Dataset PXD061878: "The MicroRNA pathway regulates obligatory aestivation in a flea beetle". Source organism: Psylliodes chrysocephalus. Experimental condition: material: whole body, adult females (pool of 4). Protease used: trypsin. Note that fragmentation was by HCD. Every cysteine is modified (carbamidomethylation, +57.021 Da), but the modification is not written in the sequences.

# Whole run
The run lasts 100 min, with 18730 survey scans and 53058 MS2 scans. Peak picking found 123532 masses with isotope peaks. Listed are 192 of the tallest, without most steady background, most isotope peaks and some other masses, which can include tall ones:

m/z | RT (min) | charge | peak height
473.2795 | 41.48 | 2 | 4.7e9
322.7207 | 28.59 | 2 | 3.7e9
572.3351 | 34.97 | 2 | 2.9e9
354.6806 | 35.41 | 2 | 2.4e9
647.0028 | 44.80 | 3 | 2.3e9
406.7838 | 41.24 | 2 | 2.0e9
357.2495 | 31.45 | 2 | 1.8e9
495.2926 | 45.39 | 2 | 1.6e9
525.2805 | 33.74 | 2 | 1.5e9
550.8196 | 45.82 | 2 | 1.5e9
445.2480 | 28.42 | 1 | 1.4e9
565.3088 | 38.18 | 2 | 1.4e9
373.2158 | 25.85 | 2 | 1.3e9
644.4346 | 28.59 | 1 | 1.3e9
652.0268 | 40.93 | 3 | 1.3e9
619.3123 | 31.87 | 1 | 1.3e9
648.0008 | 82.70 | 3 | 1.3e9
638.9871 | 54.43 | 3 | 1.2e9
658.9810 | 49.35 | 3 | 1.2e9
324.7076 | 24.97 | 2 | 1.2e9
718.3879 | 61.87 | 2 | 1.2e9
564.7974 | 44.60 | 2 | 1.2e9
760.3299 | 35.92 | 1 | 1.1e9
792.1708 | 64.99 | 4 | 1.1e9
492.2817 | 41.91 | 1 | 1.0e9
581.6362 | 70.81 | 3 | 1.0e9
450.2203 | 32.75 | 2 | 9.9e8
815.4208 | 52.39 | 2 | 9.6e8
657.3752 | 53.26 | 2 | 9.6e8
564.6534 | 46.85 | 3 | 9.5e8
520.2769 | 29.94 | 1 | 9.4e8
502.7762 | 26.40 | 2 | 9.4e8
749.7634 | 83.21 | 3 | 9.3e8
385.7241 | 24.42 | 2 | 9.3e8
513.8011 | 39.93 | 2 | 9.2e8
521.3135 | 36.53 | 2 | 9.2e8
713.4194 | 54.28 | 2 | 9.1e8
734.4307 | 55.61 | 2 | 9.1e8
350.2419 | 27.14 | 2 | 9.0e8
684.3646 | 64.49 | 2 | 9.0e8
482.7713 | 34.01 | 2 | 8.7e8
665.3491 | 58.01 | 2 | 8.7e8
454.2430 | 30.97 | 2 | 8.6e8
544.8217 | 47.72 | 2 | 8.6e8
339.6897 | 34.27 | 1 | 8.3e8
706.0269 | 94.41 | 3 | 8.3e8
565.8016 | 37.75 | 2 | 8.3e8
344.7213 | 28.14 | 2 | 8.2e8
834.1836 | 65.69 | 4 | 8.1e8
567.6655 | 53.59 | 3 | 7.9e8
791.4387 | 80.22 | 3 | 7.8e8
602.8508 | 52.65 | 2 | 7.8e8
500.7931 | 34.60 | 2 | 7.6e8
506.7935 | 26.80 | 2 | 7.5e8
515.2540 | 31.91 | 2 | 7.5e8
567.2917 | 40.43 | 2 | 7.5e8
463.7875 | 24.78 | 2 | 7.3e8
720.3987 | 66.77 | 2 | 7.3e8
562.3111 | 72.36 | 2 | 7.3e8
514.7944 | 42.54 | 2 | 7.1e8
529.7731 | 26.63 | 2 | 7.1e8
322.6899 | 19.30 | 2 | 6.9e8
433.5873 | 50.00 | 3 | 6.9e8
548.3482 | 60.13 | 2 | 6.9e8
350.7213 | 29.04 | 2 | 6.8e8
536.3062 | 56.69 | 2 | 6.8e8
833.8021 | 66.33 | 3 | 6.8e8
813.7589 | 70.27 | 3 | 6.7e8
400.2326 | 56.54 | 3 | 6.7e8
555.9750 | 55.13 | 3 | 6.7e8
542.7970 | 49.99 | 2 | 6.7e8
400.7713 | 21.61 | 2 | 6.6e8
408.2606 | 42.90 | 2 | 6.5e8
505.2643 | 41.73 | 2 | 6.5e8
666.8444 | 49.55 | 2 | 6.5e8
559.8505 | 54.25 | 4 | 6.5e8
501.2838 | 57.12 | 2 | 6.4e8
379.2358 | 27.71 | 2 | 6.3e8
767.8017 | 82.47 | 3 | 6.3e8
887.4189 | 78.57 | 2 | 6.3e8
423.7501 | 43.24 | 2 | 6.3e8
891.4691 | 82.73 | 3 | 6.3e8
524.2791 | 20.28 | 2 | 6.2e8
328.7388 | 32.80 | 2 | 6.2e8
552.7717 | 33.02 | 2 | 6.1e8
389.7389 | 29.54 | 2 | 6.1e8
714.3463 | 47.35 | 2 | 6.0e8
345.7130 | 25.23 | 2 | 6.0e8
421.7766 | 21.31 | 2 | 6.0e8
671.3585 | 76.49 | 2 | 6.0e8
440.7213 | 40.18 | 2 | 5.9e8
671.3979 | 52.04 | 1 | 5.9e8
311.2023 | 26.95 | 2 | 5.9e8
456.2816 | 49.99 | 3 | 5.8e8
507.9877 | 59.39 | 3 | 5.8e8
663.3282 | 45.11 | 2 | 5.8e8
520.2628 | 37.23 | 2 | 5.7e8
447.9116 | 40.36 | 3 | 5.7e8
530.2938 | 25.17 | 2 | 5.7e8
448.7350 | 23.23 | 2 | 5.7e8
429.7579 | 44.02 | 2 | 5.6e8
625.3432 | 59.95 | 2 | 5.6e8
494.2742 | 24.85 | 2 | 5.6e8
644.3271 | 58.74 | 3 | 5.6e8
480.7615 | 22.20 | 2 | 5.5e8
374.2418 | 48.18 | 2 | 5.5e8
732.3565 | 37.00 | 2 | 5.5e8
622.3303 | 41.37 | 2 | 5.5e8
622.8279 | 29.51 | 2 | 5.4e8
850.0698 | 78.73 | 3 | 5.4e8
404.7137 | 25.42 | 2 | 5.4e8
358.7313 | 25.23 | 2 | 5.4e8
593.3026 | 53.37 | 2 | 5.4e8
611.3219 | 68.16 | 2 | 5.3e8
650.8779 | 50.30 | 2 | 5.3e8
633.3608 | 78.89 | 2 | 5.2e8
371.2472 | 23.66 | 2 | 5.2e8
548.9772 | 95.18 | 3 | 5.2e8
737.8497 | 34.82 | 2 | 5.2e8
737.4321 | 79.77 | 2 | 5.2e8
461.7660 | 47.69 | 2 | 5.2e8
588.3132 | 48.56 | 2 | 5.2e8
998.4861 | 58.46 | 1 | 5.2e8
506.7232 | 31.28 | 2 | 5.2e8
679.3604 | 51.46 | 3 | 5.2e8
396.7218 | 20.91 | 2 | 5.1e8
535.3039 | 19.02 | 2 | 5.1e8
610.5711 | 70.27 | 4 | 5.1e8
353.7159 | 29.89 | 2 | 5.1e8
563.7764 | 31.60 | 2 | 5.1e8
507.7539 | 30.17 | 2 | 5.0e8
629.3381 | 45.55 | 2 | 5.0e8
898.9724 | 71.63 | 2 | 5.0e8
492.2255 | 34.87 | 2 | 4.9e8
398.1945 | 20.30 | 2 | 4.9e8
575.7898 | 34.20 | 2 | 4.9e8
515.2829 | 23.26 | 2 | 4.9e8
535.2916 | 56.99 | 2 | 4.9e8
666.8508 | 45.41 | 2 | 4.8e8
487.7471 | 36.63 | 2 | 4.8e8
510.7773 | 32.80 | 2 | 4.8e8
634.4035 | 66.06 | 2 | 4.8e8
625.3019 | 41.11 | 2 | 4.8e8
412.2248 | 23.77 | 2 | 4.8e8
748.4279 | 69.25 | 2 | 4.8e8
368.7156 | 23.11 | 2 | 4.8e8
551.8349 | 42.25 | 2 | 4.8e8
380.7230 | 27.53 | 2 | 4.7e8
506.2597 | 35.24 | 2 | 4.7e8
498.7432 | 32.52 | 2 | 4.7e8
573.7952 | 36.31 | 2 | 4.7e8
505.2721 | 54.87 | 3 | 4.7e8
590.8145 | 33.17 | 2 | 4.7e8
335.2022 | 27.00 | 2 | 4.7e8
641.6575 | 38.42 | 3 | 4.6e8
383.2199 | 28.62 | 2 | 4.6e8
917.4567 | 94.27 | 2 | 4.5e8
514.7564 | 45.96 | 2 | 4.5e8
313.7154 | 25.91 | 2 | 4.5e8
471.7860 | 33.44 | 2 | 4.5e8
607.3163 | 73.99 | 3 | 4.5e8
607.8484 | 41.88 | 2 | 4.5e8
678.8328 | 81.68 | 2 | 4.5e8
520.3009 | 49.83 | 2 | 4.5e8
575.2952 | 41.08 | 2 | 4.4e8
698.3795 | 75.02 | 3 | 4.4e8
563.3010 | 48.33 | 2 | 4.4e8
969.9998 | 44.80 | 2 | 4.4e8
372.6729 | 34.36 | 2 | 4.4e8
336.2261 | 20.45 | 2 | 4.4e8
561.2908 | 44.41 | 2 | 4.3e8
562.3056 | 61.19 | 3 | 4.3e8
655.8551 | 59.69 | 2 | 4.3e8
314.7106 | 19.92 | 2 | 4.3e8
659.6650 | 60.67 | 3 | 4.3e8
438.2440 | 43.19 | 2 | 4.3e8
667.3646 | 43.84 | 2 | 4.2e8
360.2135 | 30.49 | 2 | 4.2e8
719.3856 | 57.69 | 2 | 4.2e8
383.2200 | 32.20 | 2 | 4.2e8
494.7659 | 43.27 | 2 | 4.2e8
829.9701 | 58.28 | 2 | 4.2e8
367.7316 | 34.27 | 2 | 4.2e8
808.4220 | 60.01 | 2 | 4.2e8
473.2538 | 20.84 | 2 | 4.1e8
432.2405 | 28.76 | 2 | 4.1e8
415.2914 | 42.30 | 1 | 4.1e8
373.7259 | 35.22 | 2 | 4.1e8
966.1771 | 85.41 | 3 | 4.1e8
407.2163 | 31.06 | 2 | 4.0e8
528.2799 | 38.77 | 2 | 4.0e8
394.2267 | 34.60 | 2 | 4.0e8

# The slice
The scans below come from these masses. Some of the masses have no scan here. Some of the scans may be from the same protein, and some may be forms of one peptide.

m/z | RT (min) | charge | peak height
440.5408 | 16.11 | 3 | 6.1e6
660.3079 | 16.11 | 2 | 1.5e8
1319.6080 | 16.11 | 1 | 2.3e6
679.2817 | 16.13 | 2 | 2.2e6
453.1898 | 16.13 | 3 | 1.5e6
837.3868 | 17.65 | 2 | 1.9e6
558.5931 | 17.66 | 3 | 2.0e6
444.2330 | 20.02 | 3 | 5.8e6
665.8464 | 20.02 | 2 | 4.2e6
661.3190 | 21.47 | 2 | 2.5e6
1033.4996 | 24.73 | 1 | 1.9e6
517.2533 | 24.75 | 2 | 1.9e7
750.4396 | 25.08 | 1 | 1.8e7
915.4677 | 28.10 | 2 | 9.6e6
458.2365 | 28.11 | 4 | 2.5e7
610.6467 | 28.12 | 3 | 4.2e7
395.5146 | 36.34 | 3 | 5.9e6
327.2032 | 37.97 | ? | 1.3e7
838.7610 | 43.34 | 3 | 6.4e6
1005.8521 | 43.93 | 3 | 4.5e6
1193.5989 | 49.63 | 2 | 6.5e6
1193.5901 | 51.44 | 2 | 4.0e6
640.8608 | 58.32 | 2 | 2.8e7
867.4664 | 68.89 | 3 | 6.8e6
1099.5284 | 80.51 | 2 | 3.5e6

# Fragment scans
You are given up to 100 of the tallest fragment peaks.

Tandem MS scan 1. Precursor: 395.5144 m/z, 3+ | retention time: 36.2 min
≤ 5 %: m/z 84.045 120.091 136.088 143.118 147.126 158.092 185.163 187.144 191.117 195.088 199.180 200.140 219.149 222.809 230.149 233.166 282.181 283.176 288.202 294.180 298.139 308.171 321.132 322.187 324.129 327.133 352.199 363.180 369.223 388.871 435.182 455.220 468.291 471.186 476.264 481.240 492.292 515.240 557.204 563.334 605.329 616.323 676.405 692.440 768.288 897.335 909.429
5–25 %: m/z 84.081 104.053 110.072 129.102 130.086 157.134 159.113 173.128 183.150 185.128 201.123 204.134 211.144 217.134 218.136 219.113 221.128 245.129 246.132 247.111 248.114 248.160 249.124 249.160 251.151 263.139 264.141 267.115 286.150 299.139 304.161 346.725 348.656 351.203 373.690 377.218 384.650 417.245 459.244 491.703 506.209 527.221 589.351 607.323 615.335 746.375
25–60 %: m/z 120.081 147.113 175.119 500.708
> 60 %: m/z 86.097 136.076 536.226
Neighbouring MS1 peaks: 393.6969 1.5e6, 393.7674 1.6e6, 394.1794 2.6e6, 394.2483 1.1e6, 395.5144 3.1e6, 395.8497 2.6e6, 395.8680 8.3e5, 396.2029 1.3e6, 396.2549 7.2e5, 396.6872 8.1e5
Fragment matches:
mz,ion
84.05,imm(E-18)
86.10,imm(L/I)
104.05,imm(M)
157.13,a2
158.09,y1-17
175.12,y1
185.13,b2
286.15,y2-18
304.16,y2
321.13,y5(2+)
417.25,y3
491.70,y8-18(2+)
500.71,y8(2+)
527.22,y9-18(2+)
536.23,y9(2+)
768.29,b7
First choice: LAMVEADLER with a calcium ion in place of two protons (+37.947 Da); the site is not settled - 0.90
From: Tropomyosin (PSYICH_LOCUS13789, A0A9P0GLQ4)

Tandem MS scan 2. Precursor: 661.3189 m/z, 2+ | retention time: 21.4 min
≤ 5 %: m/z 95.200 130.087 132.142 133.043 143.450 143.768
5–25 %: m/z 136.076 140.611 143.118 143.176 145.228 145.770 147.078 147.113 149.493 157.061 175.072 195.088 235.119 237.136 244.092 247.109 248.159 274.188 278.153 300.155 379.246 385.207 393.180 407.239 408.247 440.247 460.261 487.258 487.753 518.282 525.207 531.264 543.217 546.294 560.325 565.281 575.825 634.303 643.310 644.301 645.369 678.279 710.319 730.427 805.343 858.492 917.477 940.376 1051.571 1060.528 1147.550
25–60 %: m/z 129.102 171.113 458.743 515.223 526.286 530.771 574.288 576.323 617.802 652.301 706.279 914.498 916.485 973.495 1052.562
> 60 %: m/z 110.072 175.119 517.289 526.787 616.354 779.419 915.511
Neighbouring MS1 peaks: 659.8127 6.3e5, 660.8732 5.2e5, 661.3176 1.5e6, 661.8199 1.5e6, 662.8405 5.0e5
Fragment matches:
mz,ion
110.07,imm(H)
136.08,imm(Y)
147.08,a2
157.06,b2-18
175.07,b2
175.12,y1
195.09,internal GH
244.09,b3-18
274.19,y2
458.74,y7(2+)
460.26,y3
487.26,y8(2+)
515.22,a6
517.29,y4
525.21,b6-18
530.77,y9(2+)
543.22,b6
565.28,y10-18(2+)
574.29,y10(2+)
616.35,y5
617.80,y11(2+)
652.30,p-18(2+)
678.28,a7
706.28,b7
779.42,y6
805.34,b8
916.49,y7
973.50,y8
1060.53,y9
1147.55,y10
First choice: SSSSGHYVGWVR - 0.99
From: Ubiquitin carboxyl-terminal hydrolase (PSYICH_LOCUS5605, A0A9P0CRN2)

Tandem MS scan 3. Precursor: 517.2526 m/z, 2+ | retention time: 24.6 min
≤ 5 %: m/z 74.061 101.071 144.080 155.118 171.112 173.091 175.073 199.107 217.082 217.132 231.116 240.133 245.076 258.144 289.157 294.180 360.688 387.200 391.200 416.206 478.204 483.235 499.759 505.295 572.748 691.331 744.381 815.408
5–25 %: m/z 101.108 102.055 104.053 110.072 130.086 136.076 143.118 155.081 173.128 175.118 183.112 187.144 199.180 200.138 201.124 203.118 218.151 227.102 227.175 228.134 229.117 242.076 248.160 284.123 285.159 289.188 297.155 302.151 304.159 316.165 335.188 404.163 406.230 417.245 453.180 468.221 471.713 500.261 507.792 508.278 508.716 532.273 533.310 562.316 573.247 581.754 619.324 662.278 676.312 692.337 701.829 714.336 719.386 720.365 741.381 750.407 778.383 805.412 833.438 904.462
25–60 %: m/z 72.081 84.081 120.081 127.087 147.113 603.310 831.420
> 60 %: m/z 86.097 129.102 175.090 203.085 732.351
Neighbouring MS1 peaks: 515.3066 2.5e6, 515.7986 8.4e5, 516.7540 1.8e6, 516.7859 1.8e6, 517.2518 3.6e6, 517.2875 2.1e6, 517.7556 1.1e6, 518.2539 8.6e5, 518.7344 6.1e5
Relative to scan 1, this peptide measures about 151.03 Da lighter. Recurring here: scan 1's y1, y2 and y3.
Fragment matches:
mz,ion
72.08,imm(V)
86.10,imm(L/I)
102.06,imm(E)
104.05,imm(M)
175.09,a2
175.12,y1
203.09,b2
302.15,b3
304.16,y2
416.21,y7(2+)
417.25,y3
532.27,y4
603.31,y5
714.34,y6-18
732.35,y6
831.42,y7
First choice: AMVEADLER - 0.99
From: Tropomyosin (PSYICH_LOCUS13789, A0A9P0GLQ4)

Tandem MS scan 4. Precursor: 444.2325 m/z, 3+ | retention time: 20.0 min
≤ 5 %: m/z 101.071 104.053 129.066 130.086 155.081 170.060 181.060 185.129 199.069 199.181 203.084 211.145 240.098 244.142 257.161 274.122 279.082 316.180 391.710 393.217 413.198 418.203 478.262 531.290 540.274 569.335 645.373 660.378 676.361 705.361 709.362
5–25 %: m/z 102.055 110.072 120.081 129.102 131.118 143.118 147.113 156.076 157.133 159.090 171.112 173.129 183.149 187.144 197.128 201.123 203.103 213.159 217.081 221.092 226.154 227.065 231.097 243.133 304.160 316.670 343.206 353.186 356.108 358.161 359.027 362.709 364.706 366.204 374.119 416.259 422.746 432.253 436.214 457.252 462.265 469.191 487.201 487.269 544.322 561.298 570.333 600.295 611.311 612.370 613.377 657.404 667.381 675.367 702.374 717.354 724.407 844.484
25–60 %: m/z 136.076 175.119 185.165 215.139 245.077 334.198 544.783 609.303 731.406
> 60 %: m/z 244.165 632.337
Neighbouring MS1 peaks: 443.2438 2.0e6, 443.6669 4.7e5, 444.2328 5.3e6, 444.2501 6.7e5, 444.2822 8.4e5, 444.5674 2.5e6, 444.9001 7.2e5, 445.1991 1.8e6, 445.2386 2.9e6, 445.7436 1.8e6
Fragment matches:
mz,ion
102.06,imm(E)
175.12,y1
215.14,a2
243.13,b2
304.16,y2
316.67,y5(2+)
356.11,internal EDE-18
358.16,b3
366.20,y6(2+)
374.12,internal EDE
422.75,y7(2+)
432.25,y3
469.19,b4-18
478.26,y8-18(2+)
487.20,b4
487.27,y8(2+)
544.78,y9(2+)
561.30,y4
600.30,b5
609.30,y10(2+)
632.34,y5
731.41,y6
844.48,y7
First choice: LEDELVAEKER - 0.99
From: Tropomyosin (PSYICH_LOCUS13789, A0A9P0GLQ4)
Probably mixed in: YGPINPAR (2+), giving b2 221.09, y3 343.21, y4 457.25, y5 570.33, y7 724.41

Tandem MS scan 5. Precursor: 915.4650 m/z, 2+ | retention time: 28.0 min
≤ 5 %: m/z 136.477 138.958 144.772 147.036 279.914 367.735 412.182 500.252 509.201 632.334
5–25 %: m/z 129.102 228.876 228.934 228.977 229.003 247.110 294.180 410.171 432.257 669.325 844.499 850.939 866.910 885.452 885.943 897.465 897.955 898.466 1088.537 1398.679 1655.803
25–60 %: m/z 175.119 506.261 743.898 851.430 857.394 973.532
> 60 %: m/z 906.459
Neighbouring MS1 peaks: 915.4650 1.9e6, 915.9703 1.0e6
Relative to scan 4, the neutral mass is about 499.24 Da heavier. Recurring here: scan 4's y1, y3, y5 and y7. Shifted by that mass: scan 4's b3 to 857.39 (b7 here).
Fragment matches:
mz,ion
175.12,y1
432.26,y3
500.25,b4
632.33,y5
743.90,y12(2+)
844.50,y7
850.94,y14(2+)
857.39,b7
906.46,p-18(2+)
973.53,y8
1088.54,y9
1398.68,b12
1655.80,b14
First choice: EVDRLEDELVAEKER - 0.99
From: Tropomyosin (PSYICH_LOCUS13789, A0A9P0GLQ4)

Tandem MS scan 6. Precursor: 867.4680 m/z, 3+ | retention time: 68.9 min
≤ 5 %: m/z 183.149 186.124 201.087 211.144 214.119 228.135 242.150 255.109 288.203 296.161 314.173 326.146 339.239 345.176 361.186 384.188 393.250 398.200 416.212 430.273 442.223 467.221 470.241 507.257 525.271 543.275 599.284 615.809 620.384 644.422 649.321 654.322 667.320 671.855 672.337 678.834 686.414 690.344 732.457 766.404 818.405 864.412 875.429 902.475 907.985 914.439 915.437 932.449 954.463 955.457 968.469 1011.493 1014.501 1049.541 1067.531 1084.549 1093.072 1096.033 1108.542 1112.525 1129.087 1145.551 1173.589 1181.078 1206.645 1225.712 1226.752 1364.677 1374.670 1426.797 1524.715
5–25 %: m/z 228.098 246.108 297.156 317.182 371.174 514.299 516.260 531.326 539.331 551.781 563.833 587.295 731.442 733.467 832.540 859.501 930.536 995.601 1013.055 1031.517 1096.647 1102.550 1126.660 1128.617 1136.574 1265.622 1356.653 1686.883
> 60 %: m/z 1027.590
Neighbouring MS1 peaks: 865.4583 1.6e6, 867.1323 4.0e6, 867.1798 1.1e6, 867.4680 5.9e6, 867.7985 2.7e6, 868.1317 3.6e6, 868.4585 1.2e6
Fragment matches:
mz,ion
201.09,b2
214.12,internal GGV
228.14,internal GVA
242.15,internal LQ
288.20,y2
296.16,b3-18
297.16,internal PAQ
314.17,b3
384.19,internal PAQS
430.27,y4
514.30,y10(2+)
525.27,b5-18
531.33,y5
543.28,b5
563.83,y11(2+)
672.34,b6-18
690.34,b6
731.44,y7
818.41,b7
859.50,y8
875.43,b8
914.44,b9-18
915.44,b9-18 iso1
930.54,y9
932.45,b9
1014.50,b10-17
1027.59,y10
1031.52,b10
1084.55,b11-18
1102.55,b11
1126.66,y11
1173.59,b12
1356.65,b15-18
1374.67,b15
1426.80,y15
First choice: EALQTFQGGVAAGGSVVPAQSITAALR with an M+1 precursor - 0.99
From: Ubiquitin carboxyl-terminal hydrolase (PSYICH_LOCUS5605, A0A9P0CRN2)

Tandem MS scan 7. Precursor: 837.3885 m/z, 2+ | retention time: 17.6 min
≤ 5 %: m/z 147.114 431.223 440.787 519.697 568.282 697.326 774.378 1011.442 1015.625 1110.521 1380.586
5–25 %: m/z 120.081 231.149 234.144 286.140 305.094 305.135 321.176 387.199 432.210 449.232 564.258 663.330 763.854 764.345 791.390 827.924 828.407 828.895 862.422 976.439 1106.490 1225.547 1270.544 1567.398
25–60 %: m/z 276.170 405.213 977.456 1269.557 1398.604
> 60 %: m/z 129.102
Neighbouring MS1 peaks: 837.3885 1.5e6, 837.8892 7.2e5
Fragment matches:
mz,ion
120.08,imm(F)
129.10,y1-18
147.11,y1
234.14,y2
276.17,b2
321.18,y3
387.20,b3-18
405.21,b3
431.22,y4-18
432.21,y4-17
449.23,y4
564.26,y5
568.28,b4
663.33,y6
697.33,b5
763.85,y13(2+)
764.35,b13(2+)
774.38,y7-17
791.39,y7
862.42,y8
977.46,y9
1011.44,b8
1106.49,y10
1110.52,b9
1225.55,b10
1269.56,y11
1380.59,y12-18
1398.60,y12
First choice: FKEYEDAQVDQSSK - 0.99
From: Ubiquitin carboxyl-terminal hydrolase (PSYICH_LOCUS5605, A0A9P0CRN2)

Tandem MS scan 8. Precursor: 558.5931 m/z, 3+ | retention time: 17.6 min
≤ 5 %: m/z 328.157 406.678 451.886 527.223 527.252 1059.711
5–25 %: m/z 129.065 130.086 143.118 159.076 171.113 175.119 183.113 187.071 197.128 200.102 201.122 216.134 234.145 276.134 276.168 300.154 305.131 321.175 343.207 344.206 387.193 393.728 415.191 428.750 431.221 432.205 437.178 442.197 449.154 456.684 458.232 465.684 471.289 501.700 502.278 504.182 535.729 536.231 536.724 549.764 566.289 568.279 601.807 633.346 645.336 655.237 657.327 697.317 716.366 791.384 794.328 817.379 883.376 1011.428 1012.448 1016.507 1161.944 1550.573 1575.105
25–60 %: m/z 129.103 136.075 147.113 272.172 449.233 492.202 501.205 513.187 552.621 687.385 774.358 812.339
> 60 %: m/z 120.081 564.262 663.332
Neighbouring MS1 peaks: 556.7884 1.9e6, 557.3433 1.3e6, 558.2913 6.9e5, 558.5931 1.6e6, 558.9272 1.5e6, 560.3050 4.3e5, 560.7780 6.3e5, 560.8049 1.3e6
Same neutral mass as scan 7, in a different charge state and at about the same time. Recurring here: scan 7's b8, y1, y2, y3, y4, y5, y6 and y7.
Fragment matches:
mz,ion
120.08,imm(F)
129.10,y1-18
130.09,y1-17
136.08,imm(Y)
147.11,y1
159.08,internal DA-28
187.07,internal DA
200.10,internal AQ
216.13,y2-18
234.15,y2
276.13,b4-17(2+)
276.17,b2
321.18,y3
387.19,y7-18(2+)
406.68,b6(2+)
431.22,y4-18
432.21,y4-17
442.20,b7(2+)
449.23,y4
564.26,y5
568.28,b4
663.33,y6
697.32,b5
774.36,y7-17
791.38,y7
794.33,b6-18
812.34,b6
883.38,b7
1011.43,b8
First choice: FKEYEDAQVDQSSK - 0.99
From: Ubiquitin carboxyl-terminal hydrolase (PSYICH_LOCUS5605, A0A9P0CRN2)

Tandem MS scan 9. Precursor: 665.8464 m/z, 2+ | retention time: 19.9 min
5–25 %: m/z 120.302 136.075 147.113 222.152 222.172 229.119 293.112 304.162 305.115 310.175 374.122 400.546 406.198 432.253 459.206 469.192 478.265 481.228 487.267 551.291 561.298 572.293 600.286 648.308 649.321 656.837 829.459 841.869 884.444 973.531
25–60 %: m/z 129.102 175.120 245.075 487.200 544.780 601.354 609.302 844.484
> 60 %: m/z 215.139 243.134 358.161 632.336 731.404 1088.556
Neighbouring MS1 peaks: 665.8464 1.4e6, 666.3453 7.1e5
Same neutral mass as scan 4, at another charge and at about the same time. The peaks in common include scan 4's y3, y4, y5, y6, y7, y8(2+), y9(2+) and y10(2+).
Fragment matches:
mz,ion
175.12,y1
215.14,a2
243.13,b2
245.08,internal ED
304.16,y2
358.16,b3
432.25,y3
459.21,a4
469.19,b4-18
478.27,y8-18(2+)
487.20,b4
487.27,y8(2+)
544.78,y9(2+)
561.30,y4
572.29,a5
600.29,b5
609.30,y10(2+)
632.34,y5
656.84,p-18(2+)
731.40,y6
844.48,y7
973.53,y8
1088.56,y9
First choice: LEDELVAEKER - 0.99
From: Tropomyosin (PSYICH_LOCUS13789, A0A9P0GLQ4)

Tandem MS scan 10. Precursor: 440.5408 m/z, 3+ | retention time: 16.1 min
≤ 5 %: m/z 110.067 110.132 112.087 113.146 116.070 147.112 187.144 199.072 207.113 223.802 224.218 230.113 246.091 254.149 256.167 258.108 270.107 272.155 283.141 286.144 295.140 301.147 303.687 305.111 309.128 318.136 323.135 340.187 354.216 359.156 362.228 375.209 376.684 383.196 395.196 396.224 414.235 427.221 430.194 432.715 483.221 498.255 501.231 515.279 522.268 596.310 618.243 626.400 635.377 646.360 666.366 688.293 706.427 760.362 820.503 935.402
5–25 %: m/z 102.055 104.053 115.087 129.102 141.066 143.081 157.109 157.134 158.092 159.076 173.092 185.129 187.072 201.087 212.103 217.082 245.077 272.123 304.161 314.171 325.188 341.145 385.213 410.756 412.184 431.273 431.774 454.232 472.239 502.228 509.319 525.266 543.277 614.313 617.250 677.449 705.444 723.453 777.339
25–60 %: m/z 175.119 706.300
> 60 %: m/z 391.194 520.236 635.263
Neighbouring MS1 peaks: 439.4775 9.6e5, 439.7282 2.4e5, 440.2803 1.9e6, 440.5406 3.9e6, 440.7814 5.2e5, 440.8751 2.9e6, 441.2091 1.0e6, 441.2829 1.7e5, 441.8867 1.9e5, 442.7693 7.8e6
Fragment matches:
mz,ion
102.06,imm(E)
112.09,imm(R-17)
115.09,internal AA-28
141.07,internal AS-18
143.08,internal AA
157.11,y1-18
157.13,a2
158.09,y1-17
159.08,internal AS
173.09,internal AE-28
175.12,y1
185.13,b2
187.07,internal AD
199.07,internal ES-18
201.09,internal AE
212.10,internal ASA-18
217.08,internal ES
230.11,internal ASA
245.08,internal DE
258.11,internal AAD
272.12,internal AEA
304.16,y2
309.13,y5-18(2+)
314.17,b3
318.14,y5(2+)
359.16,internal AEAS
391.19,y3
454.23,b5-18
472.24,b5
502.23,y4-18
515.28,a6
520.24,y4
525.27,b6-18
543.28,b6
614.31,b7
617.25,y5-18
635.26,y5
688.29,y6-18
706.30,y6
777.34,y7
935.40,y9
First choice: LAEASAAADESER - 0.99
From: Tropomyosin (PSYICH_LOCUS13789, A0A9P0GLQ4)

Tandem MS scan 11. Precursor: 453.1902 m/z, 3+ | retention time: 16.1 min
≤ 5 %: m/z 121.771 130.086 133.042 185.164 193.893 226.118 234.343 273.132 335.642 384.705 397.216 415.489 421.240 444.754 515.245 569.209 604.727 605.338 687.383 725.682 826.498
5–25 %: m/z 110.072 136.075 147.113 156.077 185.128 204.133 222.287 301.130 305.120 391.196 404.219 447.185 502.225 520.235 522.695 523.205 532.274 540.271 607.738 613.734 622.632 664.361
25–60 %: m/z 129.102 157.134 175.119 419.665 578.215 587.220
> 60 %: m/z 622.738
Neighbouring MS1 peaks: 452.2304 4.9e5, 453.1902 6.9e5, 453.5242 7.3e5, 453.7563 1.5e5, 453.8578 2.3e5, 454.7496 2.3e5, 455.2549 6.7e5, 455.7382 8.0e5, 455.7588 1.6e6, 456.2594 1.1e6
Against scan 10, this peptide measures about 37.95 Da heavier. The peaks in common include scan 10's b2, y1, y3 and y4.
Fragment matches:
mz,ion
157.13,a2
175.12,y1
185.13,b2
391.20,y3
447.19,p-18(3+)
502.23,y4-18
520.24,y4
522.70,y10(2+)
578.22,y11-18(2+)
587.22,y11(2+)
613.73,y12-18(2+)
622.74,y12(2+)
First choice: LAEASAAADESER with a calcium ion in place of two protons (+37.947 Da) (unlocalised) - 0.90
From: Tropomyosin (PSYICH_LOCUS13789, A0A9P0GLQ4)

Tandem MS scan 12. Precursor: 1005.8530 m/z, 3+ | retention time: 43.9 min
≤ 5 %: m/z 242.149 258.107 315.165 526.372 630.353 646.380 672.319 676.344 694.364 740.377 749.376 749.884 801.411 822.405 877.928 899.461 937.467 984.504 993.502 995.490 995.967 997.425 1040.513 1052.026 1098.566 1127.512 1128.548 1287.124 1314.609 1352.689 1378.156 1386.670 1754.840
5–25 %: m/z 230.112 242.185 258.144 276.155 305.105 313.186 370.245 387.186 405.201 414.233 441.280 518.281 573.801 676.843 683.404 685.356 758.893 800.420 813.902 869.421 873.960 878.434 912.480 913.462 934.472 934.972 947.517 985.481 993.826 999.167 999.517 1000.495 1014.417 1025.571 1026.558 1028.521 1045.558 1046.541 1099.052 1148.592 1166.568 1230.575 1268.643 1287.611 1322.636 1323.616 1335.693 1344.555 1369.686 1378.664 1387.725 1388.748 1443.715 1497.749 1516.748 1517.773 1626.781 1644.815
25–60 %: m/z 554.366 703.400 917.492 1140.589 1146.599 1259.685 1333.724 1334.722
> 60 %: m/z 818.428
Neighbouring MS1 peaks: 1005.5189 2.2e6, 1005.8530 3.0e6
Fragment matches:
mz,ion
230.11,internal QT
242.15,internal IQ
242.19,b2
258.11,internal QE
258.14,y2-18
276.16,y2
313.19,internal IQA
370.25,b3
387.19,y3-18
405.20,y3
414.23,internal N(+0.98)GKL
441.28,b4
518.28,y4
526.37,a5
554.37,b5
573.80,y10(2+)
630.35,y11(2+)
646.38,y5
676.34,b12-18(2+)
676.84,b12-17(2+)
683.40,b6
685.36,b12(2+)
694.36,y12(2+)
703.40,y6
740.38,b13-18(2+)
749.38,b13(2+)
749.88,y13-18(2+)
758.89,y13(2+)
800.42,y7-18
801.41,y7-17
813.90,b14(2+)
818.43,y7
869.42,b15-17(2+)
877.93,b15(2+)
878.43,b15(2+) iso1
912.48,b8
917.49,y8
934.47,b16(2+)
934.97,b16(2+) iso1
937.47,y16(2+)
999.17,p-18(3+)
999.52,p-17(3+)
1025.57,b9
1028.52,y9-17
1040.51,b18-17(2+)
1045.56,y9
1098.57,b19(2+)
1140.59,b10
1146.60,y10
1230.58,y21(2+)
1259.69,y11
1268.64,b11
1287.12,y22(2+)
1322.64,y23(2+)
1352.69,b12-17
1369.69,b12
1378.16,y24-17(2+)
1378.66,y24-17(2+) iso1
1386.67,y24(2+)
1387.73,y12
1497.75,b13
1626.78,b14
1644.82,y14
1754.84,b15
First choice: KIQAIENDLDQTQEQLTQVN(+0.98)GKLEEK with an M+2 precursor - 0.90
From: Tropomyosin (PSYICH_LOCUS13789, A0A9P0GLQ4)

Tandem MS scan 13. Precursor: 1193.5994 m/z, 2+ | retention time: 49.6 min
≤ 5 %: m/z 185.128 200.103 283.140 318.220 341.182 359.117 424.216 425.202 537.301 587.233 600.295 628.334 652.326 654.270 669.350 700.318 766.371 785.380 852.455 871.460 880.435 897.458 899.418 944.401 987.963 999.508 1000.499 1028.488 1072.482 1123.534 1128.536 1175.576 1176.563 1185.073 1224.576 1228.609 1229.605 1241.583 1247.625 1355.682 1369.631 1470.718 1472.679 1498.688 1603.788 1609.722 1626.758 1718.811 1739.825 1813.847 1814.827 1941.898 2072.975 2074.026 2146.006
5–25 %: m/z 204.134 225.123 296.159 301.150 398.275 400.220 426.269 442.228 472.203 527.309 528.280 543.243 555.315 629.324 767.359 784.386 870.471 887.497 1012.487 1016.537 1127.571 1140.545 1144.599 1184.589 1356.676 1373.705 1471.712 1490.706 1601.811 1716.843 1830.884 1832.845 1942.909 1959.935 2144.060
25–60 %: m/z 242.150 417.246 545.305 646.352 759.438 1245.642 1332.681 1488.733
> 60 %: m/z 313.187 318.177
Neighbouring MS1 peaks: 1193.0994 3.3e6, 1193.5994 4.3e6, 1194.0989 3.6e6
Fragment matches:
mz,ion
185.13,internal AI
200.10,internal QA
204.13,y2
225.12,b2-17
242.15,b2
296.16,b3-17
301.15,y3-17
313.19,b3
318.18,y3
359.12,internal END
398.28,a4
400.22,y4-17
417.25,y4
426.27,b4
442.23,internal QAIE
472.20,internal IEND
528.28,y5-17
537.30,b5-18
545.31,y5
555.32,b5
628.33,y6-18
629.32,y6-17
646.35,y6
652.33,b6-17
669.35,b6
759.44,y7
766.37,b7-18
767.36,b7-17
784.39,b7
870.47,y8-17
880.44,b8-17
887.50,y8
897.46,b8
999.51,y9-17
1012.49,b9
1016.54,y9
1028.49,y18-17(2+)
1123.53,b10-17
1127.57,y10-17
1140.55,b10
1144.60,y10
1184.59,p-17(2+)
1224.58,b11-17
1228.61,y11-17
1229.61,y11-17 iso1
1241.58,b11
1245.64,y11
1355.68,y12-18
1356.68,y12-17
1373.71,y12
1470.72,y13-18
1471.71,y13-17
1488.73,y13
1498.69,b13
1601.81,y14
1609.72,b14-17
1626.76,b14
1716.84,y15
1739.83,b15
1813.85,y16-17
1830.88,y16
1941.90,y17-18
1942.91,y17-17
1959.94,y17
2144.06,y19
First choice: IQAIENDLDQTQEQLTQVNGK with an M+1 precursor - 0.99
From: Tropomyosin (PSYICH_LOCUS13789, A0A9P0GLQ4)

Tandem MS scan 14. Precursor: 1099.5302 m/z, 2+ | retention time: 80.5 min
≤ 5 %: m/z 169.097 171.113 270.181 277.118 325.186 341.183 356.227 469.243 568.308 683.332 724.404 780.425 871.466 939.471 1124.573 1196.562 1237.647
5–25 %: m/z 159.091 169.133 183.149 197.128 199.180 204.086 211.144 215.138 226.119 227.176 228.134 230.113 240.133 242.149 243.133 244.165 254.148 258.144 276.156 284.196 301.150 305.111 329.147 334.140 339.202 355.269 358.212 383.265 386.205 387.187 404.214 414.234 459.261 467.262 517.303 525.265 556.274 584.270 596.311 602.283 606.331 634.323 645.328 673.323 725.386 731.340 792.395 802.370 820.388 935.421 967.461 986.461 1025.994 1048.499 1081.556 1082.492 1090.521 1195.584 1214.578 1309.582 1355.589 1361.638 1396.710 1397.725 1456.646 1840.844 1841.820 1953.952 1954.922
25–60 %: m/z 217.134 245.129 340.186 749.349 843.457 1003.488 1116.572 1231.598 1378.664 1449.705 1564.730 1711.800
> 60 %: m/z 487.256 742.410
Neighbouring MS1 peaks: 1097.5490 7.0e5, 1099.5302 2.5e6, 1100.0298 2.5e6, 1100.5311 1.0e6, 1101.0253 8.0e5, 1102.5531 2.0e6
Fragment matches:
mz,ion
183.15,internal PL-28
211.14,internal PL
215.14,internal LE-28
217.13,a2
226.12,internal PQ
242.15,internal QL
243.13,internal LE
245.13,b2
258.14,y2-18
276.16,y2
277.12,internal EF
334.14,internal FDA
339.20,internal PQL
340.19,internal PLE
358.21,b3
386.21,y3-18
387.19,y3-17
404.21,y3
459.26,a4
467.26,internal PQLQ
469.24,b4-18
487.26,b4
517.30,y4
602.28,internal PLEFD
606.33,a5
634.32,b5
673.32,internal PLEFDA
724.40,y6-18
725.39,y6-17
731.34,b6-18
742.41,y6
749.35,b6
792.40,a7
802.37,b7-18
820.39,b7
843.46,y7
967.46,b8
986.46,y8-17
1003.49,y8
1025.99,y17(2+)
1082.49,b9
1090.52,p-18(2+)
1116.57,y9
1214.58,y10-17
1231.60,y10
1355.59,b11
1361.64,y11-17
1378.66,y11
1449.71,y12
1456.65,b12
1564.73,y13
1711.80,y14
1840.84,y15
First choice: FPLEFDAFDLCTPQLQEK - 0.99
From: Ubiquitin carboxyl-terminal hydrolase (PSYICH_LOCUS5605, A0A9P0CRN2)

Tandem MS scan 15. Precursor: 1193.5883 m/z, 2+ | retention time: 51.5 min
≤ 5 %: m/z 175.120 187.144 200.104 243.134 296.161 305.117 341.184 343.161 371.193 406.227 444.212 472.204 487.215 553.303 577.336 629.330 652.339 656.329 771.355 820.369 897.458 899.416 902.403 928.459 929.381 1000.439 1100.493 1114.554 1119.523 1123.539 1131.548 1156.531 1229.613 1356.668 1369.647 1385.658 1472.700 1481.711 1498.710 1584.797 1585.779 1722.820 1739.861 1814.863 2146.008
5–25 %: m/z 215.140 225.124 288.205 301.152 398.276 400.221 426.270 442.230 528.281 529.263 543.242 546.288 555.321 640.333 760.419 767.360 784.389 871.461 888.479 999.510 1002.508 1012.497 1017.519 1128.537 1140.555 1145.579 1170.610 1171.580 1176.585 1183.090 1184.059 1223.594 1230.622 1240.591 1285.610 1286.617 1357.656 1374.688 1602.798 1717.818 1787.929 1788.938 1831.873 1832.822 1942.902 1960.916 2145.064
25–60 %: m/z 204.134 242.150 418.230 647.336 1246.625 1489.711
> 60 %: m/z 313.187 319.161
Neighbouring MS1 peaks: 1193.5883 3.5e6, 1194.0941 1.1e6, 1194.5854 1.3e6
Fragment matches:
mz,ion
187.14,internal LT-28
200.10,internal QA
204.13,y2
215.14,internal LT
225.12,b2-17
242.15,b2
243.13,internal IE
296.16,b3-17
301.15,y3-18
313.19,b3
319.16,y3
343.16,internal NDL
371.19,internal EQL
398.28,a4
400.22,y4-18
418.23,y4
426.27,b4
442.23,internal QAIE
444.21,internal TQVN(+0.98)
472.20,internal IEND
487.22,internal QTQE
529.26,y5-17
546.29,y5
629.33,y6-18
647.34,y6
760.42,y7
767.36,b7-17
784.39,b7
871.46,y8-17
888.48,y8
897.46,b8
999.51,y9-18
1012.50,b9
1017.52,y9
1123.54,b10-17
1140.56,b10
1145.58,y10
1223.59,b11-18
1229.61,y11-17
1230.62,y11-17 iso1
1246.63,y11
1356.67,y12-18
1357.66,y12-17
1369.65,b12
1374.69,y12
1472.70,y13-17
1489.71,y13
1498.71,b13
1584.80,y14-18
1585.78,y14-17
1602.80,y14
1717.82,y15
1722.82,b15-17
1739.86,b15
1831.87,y16
1942.90,y17-18
1960.92,y17
First choice: IQAIENDLDQTQEQLTQVN(+0.98)GK - 0.99
From: Tropomyosin (PSYICH_LOCUS13789, A0A9P0GLQ4)

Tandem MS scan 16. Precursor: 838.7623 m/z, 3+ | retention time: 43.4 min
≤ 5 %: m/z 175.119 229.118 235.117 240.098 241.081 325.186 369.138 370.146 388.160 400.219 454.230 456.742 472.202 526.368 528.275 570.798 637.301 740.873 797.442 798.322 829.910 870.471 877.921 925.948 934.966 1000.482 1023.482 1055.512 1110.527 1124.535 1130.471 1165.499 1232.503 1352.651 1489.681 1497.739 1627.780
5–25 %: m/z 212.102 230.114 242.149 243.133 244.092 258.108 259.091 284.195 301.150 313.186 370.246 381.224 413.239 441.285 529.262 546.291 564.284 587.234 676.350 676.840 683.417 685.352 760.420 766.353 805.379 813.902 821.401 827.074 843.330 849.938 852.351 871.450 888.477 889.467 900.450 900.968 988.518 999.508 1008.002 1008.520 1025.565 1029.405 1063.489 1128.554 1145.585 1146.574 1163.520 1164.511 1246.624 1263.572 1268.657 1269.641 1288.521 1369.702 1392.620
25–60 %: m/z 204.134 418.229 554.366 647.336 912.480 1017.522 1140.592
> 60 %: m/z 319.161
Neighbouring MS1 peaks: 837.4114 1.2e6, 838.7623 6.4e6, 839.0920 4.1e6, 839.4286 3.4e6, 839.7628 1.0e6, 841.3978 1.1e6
Compared with scan 15, the neutral mass is about 128.10 Da heavier. The peaks in common include scan 15's y4, y5, y6, y7, y8, y9, y10 and y11. Moved by the same mass: that scan's b2 to 370.25 (b3 here), b3 to 441.29 (b4 here), b4 to 554.37 (b5 here), b7 to 912.48 (b8 here), b8 to 1025.57 (b9 here).
Fragment matches:
mz,ion
204.13,y2
212.10,internal QT-18
229.12,internal DL
230.11,internal QT
240.10,internal QE-18
242.15,internal IQ
243.13,internal IE
244.09,internal EN
258.11,internal QE
301.15,y3-18
313.19,internal IQA
319.16,y3
370.25,b3
400.22,y4-18
418.23,y4
441.29,b4
456.74,b8(2+)
472.20,internal IEND
526.37,a5
529.26,y5-17
546.29,y5
554.37,b5
564.28,y10-18(2+)
570.80,b10(2+)
647.34,y6
676.35,b12-18(2+)
676.84,b12-17(2+)
683.42,b6
685.35,b12(2+)
740.87,b13-17(2+)
760.42,y7
797.44,b7
805.38,b14-17(2+)
813.90,b14(2+)
870.47,y8-18
871.45,y8-17
877.92,b15(2+)
888.48,y8
912.48,b8
925.95,b16-17(2+)
999.51,y9-18
1000.48,y9-17
1017.52,y9
1025.57,b9
1128.55,y10-17
1140.59,b10
1145.59,y10
1246.62,y11
1268.66,b11
1352.65,b12-17
1369.70,b12
1497.74,b13
First choice: KIQAIENDLDQTQEQLTQVN(+0.98)GK - 0.99
From: Tropomyosin (PSYICH_LOCUS13789, A0A9P0GLQ4)

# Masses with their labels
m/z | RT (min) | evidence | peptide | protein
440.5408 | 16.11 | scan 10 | LAEASAAADESER | Tropomyosin (A0A9P0GLQ4)
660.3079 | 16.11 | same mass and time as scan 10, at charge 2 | LAEASAAADESER | Tropomyosin (A0A9P0GLQ4)
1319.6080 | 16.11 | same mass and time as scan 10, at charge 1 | LAEASAAADESER | Tropomyosin (A0A9P0GLQ4)
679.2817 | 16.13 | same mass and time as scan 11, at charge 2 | LAEASAAADESER with a calcium ion in place of two protons (+37.947 Da) (unlocalised) | Tropomyosin (A0A9P0GLQ4)
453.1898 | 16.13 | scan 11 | LAEASAAADESER, carrying a calcium ion in place of two protons (+37.947 Da) at an undetermined site | Tropomyosin (A0A9P0GLQ4)
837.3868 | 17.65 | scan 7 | FKEYEDAQVDQSSK | Ubiquitin carboxyl-terminal hydrolase (A0A9P0CRN2)
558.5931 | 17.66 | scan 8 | FKEYEDAQVDQSSK | Ubiquitin carboxyl-terminal hydrolase (A0A9P0CRN2)
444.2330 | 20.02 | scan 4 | LEDELVAEKER | Tropomyosin (A0A9P0GLQ4)
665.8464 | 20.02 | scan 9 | LEDELVAEKER | Tropomyosin (A0A9P0GLQ4)
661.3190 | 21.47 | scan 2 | SSSSGHYVGWVR | Ubiquitin carboxyl-terminal hydrolase (A0A9P0CRN2)
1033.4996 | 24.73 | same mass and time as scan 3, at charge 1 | AMVEADLER | Tropomyosin (A0A9P0GLQ4)
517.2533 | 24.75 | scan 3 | AMVEADLER | Tropomyosin (A0A9P0GLQ4)
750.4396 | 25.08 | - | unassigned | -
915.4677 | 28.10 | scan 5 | EVDRLEDELVAEKER | Tropomyosin (A0A9P0GLQ4)
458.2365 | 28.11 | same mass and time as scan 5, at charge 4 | EVDRLEDELVAEKER | Tropomyosin (A0A9P0GLQ4)
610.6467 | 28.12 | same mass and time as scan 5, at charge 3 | EVDRLEDELVAEKER | Tropomyosin (A0A9P0GLQ4)
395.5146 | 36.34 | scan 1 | LAMVEADLER + a calcium ion in place of two protons (+37.947 Da) (site open) | Tropomyosin (A0A9P0GLQ4)
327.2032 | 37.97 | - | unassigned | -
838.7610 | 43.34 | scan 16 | KIQAIENDLDQTQEQLTQVN(+0.98)GK | Tropomyosin (A0A9P0GLQ4)
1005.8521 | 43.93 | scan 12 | KIQAIENDLDQTQEQLTQVN(+0.98)GKLEEK with an M+2 precursor | Tropomyosin (A0A9P0GLQ4)
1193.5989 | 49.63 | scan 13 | IQAIENDLDQTQEQLTQVNGK with an M+1 precursor | Tropomyosin (A0A9P0GLQ4)
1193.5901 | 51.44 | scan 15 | IQAIENDLDQTQEQLTQVN(+0.98)GK | Tropomyosin (A0A9P0GLQ4)
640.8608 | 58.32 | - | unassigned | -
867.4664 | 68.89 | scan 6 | EALQTFQGGVAAGGSVVPAQSITAALR with an M+1 precursor | Ubiquitin carboxyl-terminal hydrolase (A0A9P0CRN2)
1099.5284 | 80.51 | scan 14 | FPLEFDAFDLCTPQLQEK | Ubiquitin carboxyl-terminal hydrolase (A0A9P0CRN2)

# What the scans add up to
- Scans 1, 3, 4, 5, 9, 10, 11, 12, 13, 15 and 16: 8 peptides of Tropomyosin (PSYICH_LOCUS13789, A0A9P0GLQ4). These scans cover residues 49-74, 113-125, 169-178 and 252-266 of its 283 residues.
- Scans 2, 6, 7, 8 and 14: 4 peptides of Ubiquitin carboxyl-terminal hydrolase (PSYICH_LOCUS5605, A0A9P0CRN2). These scans cover residues 132-158, 338-355, 363-376 and 423-434 of its 491 residues.